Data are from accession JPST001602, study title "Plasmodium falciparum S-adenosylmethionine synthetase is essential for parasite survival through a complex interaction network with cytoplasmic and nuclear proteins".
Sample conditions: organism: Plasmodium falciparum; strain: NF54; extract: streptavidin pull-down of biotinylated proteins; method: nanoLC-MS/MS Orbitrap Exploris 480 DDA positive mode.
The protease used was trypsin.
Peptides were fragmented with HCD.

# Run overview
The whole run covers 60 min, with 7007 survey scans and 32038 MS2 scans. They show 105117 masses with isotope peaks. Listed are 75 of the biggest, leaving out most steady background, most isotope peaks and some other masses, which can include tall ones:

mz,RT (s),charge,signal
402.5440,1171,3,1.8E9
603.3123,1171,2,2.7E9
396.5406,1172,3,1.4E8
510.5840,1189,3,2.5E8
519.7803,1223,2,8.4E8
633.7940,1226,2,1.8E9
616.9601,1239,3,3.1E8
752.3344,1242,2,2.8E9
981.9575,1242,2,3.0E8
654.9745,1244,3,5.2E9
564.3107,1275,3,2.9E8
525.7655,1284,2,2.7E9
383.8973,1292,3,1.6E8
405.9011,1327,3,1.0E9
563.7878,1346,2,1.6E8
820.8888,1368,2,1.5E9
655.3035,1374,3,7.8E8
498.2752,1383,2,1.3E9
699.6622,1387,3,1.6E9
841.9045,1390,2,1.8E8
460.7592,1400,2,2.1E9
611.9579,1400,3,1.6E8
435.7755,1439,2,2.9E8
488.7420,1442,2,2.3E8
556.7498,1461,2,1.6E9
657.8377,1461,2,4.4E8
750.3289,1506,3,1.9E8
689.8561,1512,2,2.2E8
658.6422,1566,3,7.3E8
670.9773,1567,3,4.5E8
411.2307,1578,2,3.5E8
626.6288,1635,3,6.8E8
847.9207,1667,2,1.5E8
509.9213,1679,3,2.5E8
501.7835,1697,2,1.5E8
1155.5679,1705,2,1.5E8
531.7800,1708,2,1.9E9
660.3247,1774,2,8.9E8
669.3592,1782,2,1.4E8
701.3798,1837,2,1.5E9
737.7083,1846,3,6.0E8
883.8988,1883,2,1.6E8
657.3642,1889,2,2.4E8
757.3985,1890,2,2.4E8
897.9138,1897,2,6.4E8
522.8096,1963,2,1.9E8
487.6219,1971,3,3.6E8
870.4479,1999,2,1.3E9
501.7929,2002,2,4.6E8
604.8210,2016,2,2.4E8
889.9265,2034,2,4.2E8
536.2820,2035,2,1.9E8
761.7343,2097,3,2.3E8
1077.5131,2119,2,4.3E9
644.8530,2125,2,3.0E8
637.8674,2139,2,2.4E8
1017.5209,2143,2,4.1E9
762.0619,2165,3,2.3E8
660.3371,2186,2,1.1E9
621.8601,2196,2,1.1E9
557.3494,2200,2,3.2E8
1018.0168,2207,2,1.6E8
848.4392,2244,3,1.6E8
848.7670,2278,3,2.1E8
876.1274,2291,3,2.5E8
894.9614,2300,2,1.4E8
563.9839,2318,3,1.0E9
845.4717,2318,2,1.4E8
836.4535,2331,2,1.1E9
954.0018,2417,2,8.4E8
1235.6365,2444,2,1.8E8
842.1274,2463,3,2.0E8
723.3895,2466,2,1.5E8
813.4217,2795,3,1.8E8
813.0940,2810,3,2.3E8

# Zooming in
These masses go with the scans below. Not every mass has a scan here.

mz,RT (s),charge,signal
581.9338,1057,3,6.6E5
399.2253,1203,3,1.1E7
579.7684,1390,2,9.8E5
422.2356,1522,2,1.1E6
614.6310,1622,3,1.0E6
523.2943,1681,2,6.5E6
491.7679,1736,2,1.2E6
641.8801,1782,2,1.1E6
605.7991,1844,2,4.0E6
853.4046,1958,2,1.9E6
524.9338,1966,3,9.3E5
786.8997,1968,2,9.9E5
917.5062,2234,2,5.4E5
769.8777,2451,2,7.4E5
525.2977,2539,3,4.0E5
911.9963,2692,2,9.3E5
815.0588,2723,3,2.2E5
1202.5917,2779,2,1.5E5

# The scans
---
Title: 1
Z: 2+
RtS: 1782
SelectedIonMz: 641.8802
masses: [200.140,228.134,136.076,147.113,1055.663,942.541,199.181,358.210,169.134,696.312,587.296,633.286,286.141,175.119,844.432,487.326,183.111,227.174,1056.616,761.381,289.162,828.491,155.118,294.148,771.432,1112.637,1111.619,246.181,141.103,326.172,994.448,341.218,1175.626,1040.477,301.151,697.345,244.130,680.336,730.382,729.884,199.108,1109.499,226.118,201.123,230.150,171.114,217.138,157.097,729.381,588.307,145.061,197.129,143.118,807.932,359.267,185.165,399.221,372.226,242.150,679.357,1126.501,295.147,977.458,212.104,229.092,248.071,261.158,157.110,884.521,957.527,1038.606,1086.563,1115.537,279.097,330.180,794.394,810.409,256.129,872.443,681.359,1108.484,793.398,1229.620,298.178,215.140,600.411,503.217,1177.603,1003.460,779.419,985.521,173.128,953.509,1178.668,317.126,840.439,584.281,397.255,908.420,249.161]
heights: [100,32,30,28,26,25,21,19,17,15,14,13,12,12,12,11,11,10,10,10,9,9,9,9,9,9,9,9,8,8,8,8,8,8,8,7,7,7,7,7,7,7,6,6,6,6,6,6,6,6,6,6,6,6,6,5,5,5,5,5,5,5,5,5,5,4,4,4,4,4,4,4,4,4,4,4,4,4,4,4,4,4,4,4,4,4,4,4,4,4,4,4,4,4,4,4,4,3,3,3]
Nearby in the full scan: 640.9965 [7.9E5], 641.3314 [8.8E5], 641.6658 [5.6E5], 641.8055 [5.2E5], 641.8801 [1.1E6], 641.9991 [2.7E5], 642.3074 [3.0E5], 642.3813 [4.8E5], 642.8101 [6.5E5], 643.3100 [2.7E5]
What each peak is: 147.113 [y1], 200.140 [a2], 228.134 [b2], 246.181 [y2], 341.218 [b3], 359.267 [y3], 487.326 [y4], 600.411 [y5], 779.419 [b7-NH3], 828.491 [y7], 942.541 [y8], 1038.606 [y9-NH3]
Best candidate: NILNNNIQIVK 0.99
Likely co-fragmented peptide: RAPFDMFENR (2+), giving 175.119 [y1], 289.162 [y2], 587.296 [b5], 696.312 [y5], 994.448 [b8], 1108.484 [b9], 1126.501 [y9]

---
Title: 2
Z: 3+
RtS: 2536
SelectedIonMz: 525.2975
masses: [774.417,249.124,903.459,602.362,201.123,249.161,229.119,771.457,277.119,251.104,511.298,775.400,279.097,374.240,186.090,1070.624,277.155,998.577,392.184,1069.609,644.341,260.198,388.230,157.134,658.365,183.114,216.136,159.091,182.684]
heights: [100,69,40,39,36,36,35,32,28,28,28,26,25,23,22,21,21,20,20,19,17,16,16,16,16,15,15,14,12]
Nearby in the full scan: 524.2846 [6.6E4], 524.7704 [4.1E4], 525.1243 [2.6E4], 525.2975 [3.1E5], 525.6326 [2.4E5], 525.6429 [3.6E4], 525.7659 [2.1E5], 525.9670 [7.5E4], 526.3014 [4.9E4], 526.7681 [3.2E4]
What each peak is: 201.123 [a2], 229.119 [b2], 374.240 [y3], 392.184 [b3], 511.298 [y4], 658.365 [y5], 771.457 [y6], 998.577 [y8], 1069.609 [y9]
Best candidate: IDYLANILFHLNK 0.99

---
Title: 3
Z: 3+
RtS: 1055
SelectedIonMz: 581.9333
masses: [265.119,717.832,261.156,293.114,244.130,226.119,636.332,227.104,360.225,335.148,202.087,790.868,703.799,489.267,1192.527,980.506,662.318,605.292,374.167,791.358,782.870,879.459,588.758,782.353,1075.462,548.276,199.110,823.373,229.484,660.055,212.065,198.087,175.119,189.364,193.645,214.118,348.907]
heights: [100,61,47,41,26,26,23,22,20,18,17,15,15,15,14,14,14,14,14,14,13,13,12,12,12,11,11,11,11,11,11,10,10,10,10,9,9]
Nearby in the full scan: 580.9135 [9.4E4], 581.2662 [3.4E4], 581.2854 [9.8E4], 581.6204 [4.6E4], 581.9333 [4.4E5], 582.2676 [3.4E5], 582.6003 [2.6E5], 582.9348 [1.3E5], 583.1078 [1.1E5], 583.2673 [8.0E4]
What each peak is: 214.118 [VN internal], 244.130 [y2-NH3], 261.156 [y2], 265.119 [a2], 293.114 [b2], 360.225 [y3], 489.267 [y4], 548.276 [y9 2+], 605.292 [y10 2+], 636.332 [y5], 662.318 [y11 2+], 717.832 [y12-NH3 2+], 782.353 [y13-NH3 2+], 790.868 [y13 2+], 879.459 [y7], 980.506 [y8]
Best candidate: YEQNNDTDKFEVNK 0.99

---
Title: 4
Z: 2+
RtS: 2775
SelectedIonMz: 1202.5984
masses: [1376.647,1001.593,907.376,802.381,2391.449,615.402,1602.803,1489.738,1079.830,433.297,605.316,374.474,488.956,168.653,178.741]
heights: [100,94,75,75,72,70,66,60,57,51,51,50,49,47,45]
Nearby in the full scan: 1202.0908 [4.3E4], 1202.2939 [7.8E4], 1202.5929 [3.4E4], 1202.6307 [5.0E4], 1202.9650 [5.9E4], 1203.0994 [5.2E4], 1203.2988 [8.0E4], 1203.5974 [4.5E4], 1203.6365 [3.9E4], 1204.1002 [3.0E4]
What each peak is: 802.381 [b7], 907.376 [y7], 1376.647 [y11], 1489.738 [y12], 1602.803 [y13]
Best candidate: IESETELLIQEVINIEC[Carbamidomethyl]EDK 0.60

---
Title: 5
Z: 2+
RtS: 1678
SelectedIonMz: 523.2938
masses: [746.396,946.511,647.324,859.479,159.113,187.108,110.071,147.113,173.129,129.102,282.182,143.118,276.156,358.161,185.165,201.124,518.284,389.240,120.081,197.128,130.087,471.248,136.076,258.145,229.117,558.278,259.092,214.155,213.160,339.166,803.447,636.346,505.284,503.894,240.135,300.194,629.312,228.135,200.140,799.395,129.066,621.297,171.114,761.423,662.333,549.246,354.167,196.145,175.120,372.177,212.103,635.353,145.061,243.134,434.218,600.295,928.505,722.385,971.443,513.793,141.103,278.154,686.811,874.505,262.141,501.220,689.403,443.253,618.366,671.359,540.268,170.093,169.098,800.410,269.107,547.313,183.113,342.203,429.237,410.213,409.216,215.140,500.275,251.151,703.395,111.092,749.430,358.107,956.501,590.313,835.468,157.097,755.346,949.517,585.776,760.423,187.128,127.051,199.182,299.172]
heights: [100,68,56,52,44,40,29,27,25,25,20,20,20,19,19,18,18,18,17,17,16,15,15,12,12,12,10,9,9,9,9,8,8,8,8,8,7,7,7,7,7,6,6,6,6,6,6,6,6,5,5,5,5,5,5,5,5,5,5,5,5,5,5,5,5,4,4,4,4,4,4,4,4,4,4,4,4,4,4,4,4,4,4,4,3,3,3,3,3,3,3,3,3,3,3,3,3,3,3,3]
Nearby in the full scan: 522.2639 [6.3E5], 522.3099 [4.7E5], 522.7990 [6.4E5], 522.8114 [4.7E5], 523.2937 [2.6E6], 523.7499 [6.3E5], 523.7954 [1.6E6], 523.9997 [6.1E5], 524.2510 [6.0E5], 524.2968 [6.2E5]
What each peak is: 129.102 [y1-H2O], 130.087 [y1-NH3], 147.113 [y1], 159.113 [a2], 169.098 [b2-H2O], 173.129 [SI-CO internal], 183.113 [SI-H2O internal], 185.165 [IV-CO internal], 187.108 [b2], 201.124 [SI internal], 213.160 [IV internal], 215.140 [EI-CO internal], 229.117 [VE internal], 243.134 [EI internal], 258.145 [y2-H2O], 259.092 [EE internal], 276.156 [y2], 282.182 [b3-H2O], 300.194 [b3], 342.203 [IVE internal], 354.167 [EEI-H2O internal], 358.161 [VEE internal], 372.177 [EEI internal], 389.240 [y3], 429.237 [SIVE internal], 471.248 [IVEE internal], 500.275 [y4-H2O], 501.220 [EEIE internal], 518.284 [y4], 629.312 [y5-H2O], 647.324 [y5], 746.396 [y6], 859.479 [y7], 928.505 [y8-H2O], 946.511 [y8]
Best candidate: VSIVEEIEK 0.99

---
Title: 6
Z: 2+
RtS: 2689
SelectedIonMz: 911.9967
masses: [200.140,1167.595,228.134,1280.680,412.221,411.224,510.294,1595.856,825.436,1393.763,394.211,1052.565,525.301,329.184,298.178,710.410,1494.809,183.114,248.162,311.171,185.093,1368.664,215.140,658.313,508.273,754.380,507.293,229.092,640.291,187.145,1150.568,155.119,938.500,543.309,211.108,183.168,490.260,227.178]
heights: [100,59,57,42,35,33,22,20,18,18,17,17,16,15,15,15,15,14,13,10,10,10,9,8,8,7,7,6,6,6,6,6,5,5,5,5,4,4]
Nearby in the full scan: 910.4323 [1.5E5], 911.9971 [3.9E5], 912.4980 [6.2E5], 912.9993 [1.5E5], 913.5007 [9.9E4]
What each peak is: 187.145 [IT-CO internal], 200.140 [a2], 211.108 [b2-NH3], 215.140 [IT internal], 227.178 [LI internal], 228.134 [b2], 248.162 [y2], 311.171 [b3-H2O], 329.184 [b3], 411.224 [y3], 412.221 [b4-H2O], 510.294 [y4], 525.301 [b5-H2O], 543.309 [b5], 710.410 [y6], 825.436 [y7], 1052.565 [y9], 1150.568 [y10-NH3], 1167.595 [y10], 1280.680 [y11], 1393.763 [y12], 1494.809 [y13], 1595.856 [y14]
Best candidate: NITTLIDNIDSIVYTK 0.99

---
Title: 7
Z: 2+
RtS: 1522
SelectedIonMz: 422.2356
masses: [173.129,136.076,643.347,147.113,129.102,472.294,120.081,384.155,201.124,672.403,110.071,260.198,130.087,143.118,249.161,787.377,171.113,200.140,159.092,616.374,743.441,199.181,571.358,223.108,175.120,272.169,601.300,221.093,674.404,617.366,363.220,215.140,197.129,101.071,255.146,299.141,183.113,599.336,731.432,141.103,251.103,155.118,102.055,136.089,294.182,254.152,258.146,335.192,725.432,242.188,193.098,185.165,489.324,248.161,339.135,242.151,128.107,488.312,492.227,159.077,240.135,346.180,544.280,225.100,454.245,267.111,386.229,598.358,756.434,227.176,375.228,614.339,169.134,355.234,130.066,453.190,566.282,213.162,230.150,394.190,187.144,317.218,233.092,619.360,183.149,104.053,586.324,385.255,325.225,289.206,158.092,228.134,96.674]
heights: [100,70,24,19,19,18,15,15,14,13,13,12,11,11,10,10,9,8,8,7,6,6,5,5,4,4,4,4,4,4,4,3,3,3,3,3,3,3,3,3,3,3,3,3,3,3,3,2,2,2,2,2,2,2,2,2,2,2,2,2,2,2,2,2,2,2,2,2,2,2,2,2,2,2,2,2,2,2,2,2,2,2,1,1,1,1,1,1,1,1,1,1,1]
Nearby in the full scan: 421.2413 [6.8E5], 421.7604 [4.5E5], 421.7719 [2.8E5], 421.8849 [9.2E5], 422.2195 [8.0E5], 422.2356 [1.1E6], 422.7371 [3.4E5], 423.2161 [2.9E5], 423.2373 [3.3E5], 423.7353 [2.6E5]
What each peak is: 129.102 [y1-H2O], 130.087 [y1-NH3], 136.076 [immonium Y], 147.113 [y1], 173.129 [a2], 183.113 [b2-H2O], 193.098 [GY-CO internal], 201.124 [b2], 221.093 [GY internal], 230.150 [a3], 240.135 [b3-H2O], 242.188 [y2-H2O], 258.146 [b3], 260.198 [y2], 384.155 [GYY internal], 586.324 [y4], 643.347 [y5], 756.434 [y6]
Best candidate: SLGYYLK 0.90
Likely co-fragmented peptide: VATVSLPR (2+), giving 171.113 [b2], 175.120 [y1], 385.255 [y3], 571.358 [y5], 672.403 [y6], 743.441 [y7]

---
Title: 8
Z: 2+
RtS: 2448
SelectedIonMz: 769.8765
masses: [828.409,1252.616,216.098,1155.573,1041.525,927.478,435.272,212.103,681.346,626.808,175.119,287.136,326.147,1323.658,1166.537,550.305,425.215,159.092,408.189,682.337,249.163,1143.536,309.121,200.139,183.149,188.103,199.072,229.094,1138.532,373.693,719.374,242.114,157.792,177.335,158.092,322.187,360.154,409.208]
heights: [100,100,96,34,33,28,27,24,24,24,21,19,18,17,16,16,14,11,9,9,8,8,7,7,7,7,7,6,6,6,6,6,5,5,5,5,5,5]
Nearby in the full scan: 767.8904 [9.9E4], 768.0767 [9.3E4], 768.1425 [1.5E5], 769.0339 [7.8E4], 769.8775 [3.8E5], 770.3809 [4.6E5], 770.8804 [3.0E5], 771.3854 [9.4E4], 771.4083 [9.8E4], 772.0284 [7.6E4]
What each peak is: 158.092 [y1-NH3], 175.119 [y1], 188.103 [a2], 199.072 [b2-NH3], 212.103 [PN internal], 216.098 [b2], 229.094 [NN internal], 287.136 [b3], 322.187 [y2], 326.147 [PNN internal], 425.215 [PNNV internal], 435.272 [y3], 550.305 [y4], 626.808 [y10 2+], 681.346 [y5], 828.409 [y6], 927.478 [y7], 1041.525 [y8], 1138.532 [y9-NH3], 1155.573 [y9], 1252.616 [y10], 1323.658 [y11]
Best candidate: TNAPNNVFMDIFR 0.99

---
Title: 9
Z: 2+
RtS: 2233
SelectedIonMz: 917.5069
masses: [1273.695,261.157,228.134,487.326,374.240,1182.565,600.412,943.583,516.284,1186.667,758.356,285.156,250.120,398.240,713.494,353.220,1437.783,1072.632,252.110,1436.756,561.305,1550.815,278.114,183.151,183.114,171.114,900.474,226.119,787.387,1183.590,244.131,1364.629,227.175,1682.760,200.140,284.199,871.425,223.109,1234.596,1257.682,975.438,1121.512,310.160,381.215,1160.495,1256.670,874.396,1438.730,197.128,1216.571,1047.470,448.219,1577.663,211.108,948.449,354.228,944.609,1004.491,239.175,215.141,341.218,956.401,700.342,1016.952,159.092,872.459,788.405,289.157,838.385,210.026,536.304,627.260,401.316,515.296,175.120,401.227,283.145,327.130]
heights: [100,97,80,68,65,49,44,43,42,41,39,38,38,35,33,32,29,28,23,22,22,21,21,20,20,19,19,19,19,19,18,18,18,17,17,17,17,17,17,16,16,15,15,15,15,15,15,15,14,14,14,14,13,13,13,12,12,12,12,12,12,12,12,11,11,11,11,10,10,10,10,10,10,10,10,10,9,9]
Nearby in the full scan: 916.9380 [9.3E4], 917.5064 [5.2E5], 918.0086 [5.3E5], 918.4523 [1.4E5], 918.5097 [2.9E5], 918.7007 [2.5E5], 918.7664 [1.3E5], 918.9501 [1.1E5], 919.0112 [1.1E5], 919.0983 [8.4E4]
What each peak is: 171.114 [b2], 200.140 [LN-CO internal], 227.175 [IL internal], 228.134 [LN internal], 244.131 [y2-NH3], 250.120 [NY-CO internal], 261.157 [y2], 278.114 [NY internal], 284.199 [b3], 285.156 [GLN internal], 341.218 [LLN internal], 374.240 [y3], 381.215 [b4-NH3], 398.240 [b4], 448.219 [GLNY internal], 487.326 [y4], 561.305 [b5], 600.412 [y5], 713.494 [y6], 874.396 [b8-NH3], 943.583 [y8], 975.438 [b9-NH3], 1072.632 [y9], 1121.512 [b10], 1186.667 [y10], 1216.571 [b11-H2O], 1234.596 [b11], 1256.670 [y11-NH3], 1257.682 [y11-NH3 13C], 1273.695 [y11], 1436.756 [y12], 1550.815 [y13]
Best candidate: LGLNYSNETEILLLNK 0.99

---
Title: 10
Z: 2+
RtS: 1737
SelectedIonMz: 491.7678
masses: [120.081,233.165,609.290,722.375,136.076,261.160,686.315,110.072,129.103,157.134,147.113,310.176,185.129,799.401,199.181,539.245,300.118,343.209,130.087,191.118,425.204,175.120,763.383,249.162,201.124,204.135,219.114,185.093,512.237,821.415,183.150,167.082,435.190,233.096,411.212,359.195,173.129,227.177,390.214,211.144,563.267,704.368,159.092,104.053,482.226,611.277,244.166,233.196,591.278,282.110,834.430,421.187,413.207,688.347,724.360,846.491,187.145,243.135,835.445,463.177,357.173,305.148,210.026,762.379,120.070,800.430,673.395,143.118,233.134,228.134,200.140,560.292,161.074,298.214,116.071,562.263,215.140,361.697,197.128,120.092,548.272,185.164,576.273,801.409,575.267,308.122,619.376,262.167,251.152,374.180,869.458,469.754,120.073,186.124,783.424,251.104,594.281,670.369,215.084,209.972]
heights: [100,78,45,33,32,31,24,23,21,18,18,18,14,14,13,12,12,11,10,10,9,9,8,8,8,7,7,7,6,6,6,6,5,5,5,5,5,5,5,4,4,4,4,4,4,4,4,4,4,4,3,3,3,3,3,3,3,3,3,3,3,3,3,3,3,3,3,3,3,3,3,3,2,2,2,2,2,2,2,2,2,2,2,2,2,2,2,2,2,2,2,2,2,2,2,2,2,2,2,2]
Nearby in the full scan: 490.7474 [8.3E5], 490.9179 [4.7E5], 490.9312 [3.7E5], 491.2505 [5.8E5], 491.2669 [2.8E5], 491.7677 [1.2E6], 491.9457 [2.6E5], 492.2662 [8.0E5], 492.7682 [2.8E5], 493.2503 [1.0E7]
What each peak is: 120.081 [immonium F], 129.103 [y1-H2O], 130.087 [y1-NH3], 136.076 [immonium Y], 147.113 [y1], 167.082 [PS-H2O internal], 183.150 [LP-CO internal], 185.093 [PS internal], 199.181 [IL-CO internal], 211.144 [LP internal], 227.177 [IL internal], 233.165 [a2], 261.160 [b2], 282.110 [PSD-H2O internal], 300.118 [PSD internal], 305.148 [y5 2+], 310.176 [y2], 413.207 [LPSD internal], 425.204 [y3], 512.237 [y4], 591.278 [y5-H2O], 609.290 [y5], 704.368 [y6-H2O], 722.375 [y6]
Best candidate: FILPSDYK 0.99

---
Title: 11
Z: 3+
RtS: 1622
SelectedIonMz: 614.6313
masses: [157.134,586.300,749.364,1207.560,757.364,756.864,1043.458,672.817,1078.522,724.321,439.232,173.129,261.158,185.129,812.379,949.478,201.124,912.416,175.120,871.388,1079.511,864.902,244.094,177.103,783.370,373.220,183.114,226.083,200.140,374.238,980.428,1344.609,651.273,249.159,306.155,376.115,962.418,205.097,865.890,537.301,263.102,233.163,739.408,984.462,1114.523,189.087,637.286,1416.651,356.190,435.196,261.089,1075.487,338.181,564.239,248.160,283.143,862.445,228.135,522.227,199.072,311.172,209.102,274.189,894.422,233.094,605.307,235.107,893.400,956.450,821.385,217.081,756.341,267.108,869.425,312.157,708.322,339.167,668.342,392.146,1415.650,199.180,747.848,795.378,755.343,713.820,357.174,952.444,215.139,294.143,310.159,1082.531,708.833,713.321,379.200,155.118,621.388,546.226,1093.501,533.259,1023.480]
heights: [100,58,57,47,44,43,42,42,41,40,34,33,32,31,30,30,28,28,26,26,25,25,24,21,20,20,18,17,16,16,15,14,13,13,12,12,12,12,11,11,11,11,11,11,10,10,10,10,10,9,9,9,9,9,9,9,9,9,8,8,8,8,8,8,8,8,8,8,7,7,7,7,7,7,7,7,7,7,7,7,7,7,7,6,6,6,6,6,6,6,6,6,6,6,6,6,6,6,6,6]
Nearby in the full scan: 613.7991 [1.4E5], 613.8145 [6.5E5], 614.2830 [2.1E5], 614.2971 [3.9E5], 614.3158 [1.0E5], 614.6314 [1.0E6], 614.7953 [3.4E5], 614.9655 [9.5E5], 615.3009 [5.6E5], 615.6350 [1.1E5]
What each peak is: 173.129 [a2], 175.120 [y1], 183.114 [b2-H2O], 201.124 [b2], 306.155 [PAH internal], 312.157 [b3-H2O], 338.181 [y2], 435.196 [EPAH internal], 439.232 [y3], 564.239 [PAHEE internal], 586.300 [y4], 651.273 [PAHEES internal], 672.817 [y10 2+], 708.322 [y11 2+], 747.848 [y12-H2O 2+], 749.364 [y5], 756.864 [y12 2+], 757.364 [y12 2+ 13C], 812.379 [y13-H2O 2+], 821.385 [y13 2+], 862.445 [y6], 864.902 [y14 2+], 893.400 [b8], 949.478 [y7], 962.418 [b9-H2O], 980.428 [b9], 1075.487 [b10-H2O], 1078.522 [y8], 1093.501 [b10], 1207.560 [y9], 1344.609 [y10], 1415.650 [y11], 1416.651 [y11 13C]
Best candidate: LSEPAHEESIYFTYR 0.99
Likely co-fragmented peptide: ENLFSEEMTK (2+), giving 244.094 [b2], 248.160 [y2], 379.200 [y3], 637.286 [y5], 724.321 [y6], 871.388 [y7]

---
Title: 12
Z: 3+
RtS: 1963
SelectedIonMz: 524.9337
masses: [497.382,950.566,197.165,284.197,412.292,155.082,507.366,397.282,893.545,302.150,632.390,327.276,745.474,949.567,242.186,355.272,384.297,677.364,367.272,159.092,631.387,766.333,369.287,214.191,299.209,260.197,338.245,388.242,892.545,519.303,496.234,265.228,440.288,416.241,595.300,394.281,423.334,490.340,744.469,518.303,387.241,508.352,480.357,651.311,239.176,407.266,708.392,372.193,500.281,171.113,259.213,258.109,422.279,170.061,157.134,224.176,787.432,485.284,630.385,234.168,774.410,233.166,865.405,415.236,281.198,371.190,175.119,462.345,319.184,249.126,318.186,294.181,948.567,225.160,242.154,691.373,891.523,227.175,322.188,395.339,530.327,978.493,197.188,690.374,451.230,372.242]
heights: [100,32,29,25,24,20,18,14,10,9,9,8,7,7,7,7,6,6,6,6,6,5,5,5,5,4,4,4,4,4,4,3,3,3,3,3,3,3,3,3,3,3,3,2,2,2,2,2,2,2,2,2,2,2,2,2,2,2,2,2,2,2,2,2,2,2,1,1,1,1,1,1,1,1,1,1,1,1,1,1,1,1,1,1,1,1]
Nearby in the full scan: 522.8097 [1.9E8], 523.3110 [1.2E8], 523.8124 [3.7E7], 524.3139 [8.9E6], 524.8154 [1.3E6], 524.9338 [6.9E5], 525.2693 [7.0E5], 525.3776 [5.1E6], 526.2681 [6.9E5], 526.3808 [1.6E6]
What each peak is: 175.119 [y1], 322.188 [y2], 451.230 [y3], 496.234 [b4], 595.300 [b5], 651.311 [y5], 690.374 [b6-H2O], 708.392 [b6], 766.333 [y6], 865.405 [y7], 978.493 [y8]
Best candidate: HMNIVLVDAEEFR 0.90

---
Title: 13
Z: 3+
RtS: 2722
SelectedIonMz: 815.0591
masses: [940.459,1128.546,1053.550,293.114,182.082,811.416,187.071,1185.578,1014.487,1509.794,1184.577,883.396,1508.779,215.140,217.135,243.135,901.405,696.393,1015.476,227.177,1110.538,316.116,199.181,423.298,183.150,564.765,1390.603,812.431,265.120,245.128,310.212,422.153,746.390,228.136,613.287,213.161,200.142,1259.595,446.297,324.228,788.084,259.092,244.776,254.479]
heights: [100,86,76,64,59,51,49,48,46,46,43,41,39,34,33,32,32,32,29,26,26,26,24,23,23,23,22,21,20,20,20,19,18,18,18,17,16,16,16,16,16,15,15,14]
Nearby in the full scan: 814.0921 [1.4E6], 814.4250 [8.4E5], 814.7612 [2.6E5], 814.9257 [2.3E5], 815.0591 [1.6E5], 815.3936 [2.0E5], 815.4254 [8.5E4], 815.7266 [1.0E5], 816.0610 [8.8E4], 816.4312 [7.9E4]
What each peak is: 213.161 [VL internal], 215.140 [y4-NH3 2+], 228.136 [LN internal], 243.135 [LE internal], 265.120 [a2], 293.114 [b2], 446.297 [y4], 564.765 [b10 2+], 696.393 [y6], 811.416 [y7], 883.396 [b8-H2O], 901.405 [b8], 940.459 [y8], 1014.487 [b9], 1053.550 [y9], 1110.538 [b10-H2O], 1128.546 [b10], 1184.577 [y10], 1185.578 [y10 13C], 1259.595 [b11], 1390.603 [b12]
Best candidate: EYGSHIDVLNMMLEDYSSVLK 0.99

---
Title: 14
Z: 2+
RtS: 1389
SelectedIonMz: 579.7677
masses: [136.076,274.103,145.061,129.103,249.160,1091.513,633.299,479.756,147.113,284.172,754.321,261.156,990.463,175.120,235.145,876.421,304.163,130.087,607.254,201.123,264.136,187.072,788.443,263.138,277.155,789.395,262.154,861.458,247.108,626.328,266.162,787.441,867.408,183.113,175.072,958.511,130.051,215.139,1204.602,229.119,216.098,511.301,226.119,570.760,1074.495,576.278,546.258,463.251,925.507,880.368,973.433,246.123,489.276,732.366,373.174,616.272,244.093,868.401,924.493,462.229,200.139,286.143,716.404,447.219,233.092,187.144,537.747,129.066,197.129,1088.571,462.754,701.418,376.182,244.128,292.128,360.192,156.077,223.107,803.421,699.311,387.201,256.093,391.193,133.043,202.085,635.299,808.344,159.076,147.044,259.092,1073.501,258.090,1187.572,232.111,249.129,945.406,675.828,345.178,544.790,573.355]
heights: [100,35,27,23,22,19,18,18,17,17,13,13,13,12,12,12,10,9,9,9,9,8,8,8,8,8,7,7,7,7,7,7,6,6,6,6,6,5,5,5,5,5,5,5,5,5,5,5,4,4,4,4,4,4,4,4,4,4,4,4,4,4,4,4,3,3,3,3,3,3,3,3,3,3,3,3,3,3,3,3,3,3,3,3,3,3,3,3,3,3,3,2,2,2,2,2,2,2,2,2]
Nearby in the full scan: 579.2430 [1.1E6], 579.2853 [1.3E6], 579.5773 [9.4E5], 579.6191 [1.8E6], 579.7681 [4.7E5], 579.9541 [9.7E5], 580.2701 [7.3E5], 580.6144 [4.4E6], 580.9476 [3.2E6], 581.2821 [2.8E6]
What each peak is: 129.103 [y1-H2O], 130.087 [y1-NH3], 133.043 [immonium C(cam)], 136.076 [immonium Y], 147.113 [y1], 244.128 [y2-NH3], 261.156 [y2], 264.136 [a2], 292.128 [b2], 376.182 [y3], 387.201 [b3-H2O], 447.219 [y4], 570.760 [precursor-H2O 2+], 607.254 [y5], 754.321 [y6], 867.408 [y7], 880.368 [b7-H2O]
Best candidate: QYIFC[Carbamidomethyl]ADNK 0.99
Likely co-fragmented peptide: SGEVYLTNSYDNIHK (3+), giving 145.061 [b2], 274.103 [b3], 284.172 [y2], 373.174 [b4], 511.301 [y4], 626.328 [y5], 789.395 [y6], 876.421 [y7], 990.463 [y8], 1091.513 [y9], 1204.602 [y10]

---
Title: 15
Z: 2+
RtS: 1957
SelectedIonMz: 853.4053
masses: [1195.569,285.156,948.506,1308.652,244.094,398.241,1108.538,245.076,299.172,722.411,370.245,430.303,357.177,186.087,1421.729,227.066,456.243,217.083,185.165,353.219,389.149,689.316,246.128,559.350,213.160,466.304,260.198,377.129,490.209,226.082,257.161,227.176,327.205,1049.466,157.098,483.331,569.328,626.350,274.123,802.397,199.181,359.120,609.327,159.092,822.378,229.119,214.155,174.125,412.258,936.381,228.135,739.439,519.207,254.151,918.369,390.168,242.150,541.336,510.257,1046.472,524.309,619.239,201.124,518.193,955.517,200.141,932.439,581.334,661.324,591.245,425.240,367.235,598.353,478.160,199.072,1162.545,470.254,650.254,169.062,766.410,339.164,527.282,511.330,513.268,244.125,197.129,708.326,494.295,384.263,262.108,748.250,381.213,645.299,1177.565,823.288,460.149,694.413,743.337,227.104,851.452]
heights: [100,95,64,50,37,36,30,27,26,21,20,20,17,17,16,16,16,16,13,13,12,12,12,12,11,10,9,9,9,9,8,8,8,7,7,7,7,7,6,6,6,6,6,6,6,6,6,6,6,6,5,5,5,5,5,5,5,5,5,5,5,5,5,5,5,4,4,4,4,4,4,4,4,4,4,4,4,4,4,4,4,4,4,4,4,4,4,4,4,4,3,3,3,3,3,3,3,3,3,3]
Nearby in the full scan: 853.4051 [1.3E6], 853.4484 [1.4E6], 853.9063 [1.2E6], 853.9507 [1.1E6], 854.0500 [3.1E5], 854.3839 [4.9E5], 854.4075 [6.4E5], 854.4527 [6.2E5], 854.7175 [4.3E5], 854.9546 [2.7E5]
What each peak is: 185.165 [a2], 213.160 [b2], 244.094 [y2-H2O], 245.076 [y2-NH3], 262.108 [y2], 327.205 [b3], 359.120 [y3-H2O], 377.129 [y3], 456.243 [b4], 490.209 [y4], 541.336 [a5], 569.328 [b5], 609.327 [b6-NH3], 626.350 [b6], 650.254 [y5], 722.411 [b7-NH3], 739.439 [b7], 955.517 [b9]
Best candidate: VLNELGLDTTC[Carbamidomethyl]IDEN 0.99
Likely co-fragmented peptide: VGQLISC[Carbamidomethyl]PEYEGLIK (2+), giving 157.098 [b2], 260.198 [y2], 285.156 [b3], 398.241 [b4], 430.303 [y4], 598.353 [b6], 851.452 [y7], 948.506 [y8], 1108.538 [y9], 1195.569 [y10], 1308.652 [y11], 1421.729 [y12]

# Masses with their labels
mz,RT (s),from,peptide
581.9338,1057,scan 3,YEQNNDTDKFEVNK
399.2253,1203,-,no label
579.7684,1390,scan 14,QYIFC[Carbamidomethyl]ADNK
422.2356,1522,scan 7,SLGYYLK
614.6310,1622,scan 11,LSEPAHEESIYFTYR
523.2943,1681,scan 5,VSIVEEIEK
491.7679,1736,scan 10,FILPSDYK
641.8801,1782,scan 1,NILNNNIQIVK
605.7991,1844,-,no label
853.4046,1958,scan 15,VLNELGLDTTC[Carbamidomethyl]IDEN
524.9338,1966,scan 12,HMNIVLVDAEEFR
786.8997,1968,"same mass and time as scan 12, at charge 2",HMNIVLVDAEEFR
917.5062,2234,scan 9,LGLNYSNETEILLLNK
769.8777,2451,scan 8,TNAPNNVFMDIFR
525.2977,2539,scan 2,IDYLANILFHLNK
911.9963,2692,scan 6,NITTLIDNIDSIVYTK
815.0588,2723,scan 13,EYGSHIDVLNMMLEDYSSVLK
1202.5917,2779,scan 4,IESETELLIQEVINIEC[Carbamidomethyl]EDK (uncertain)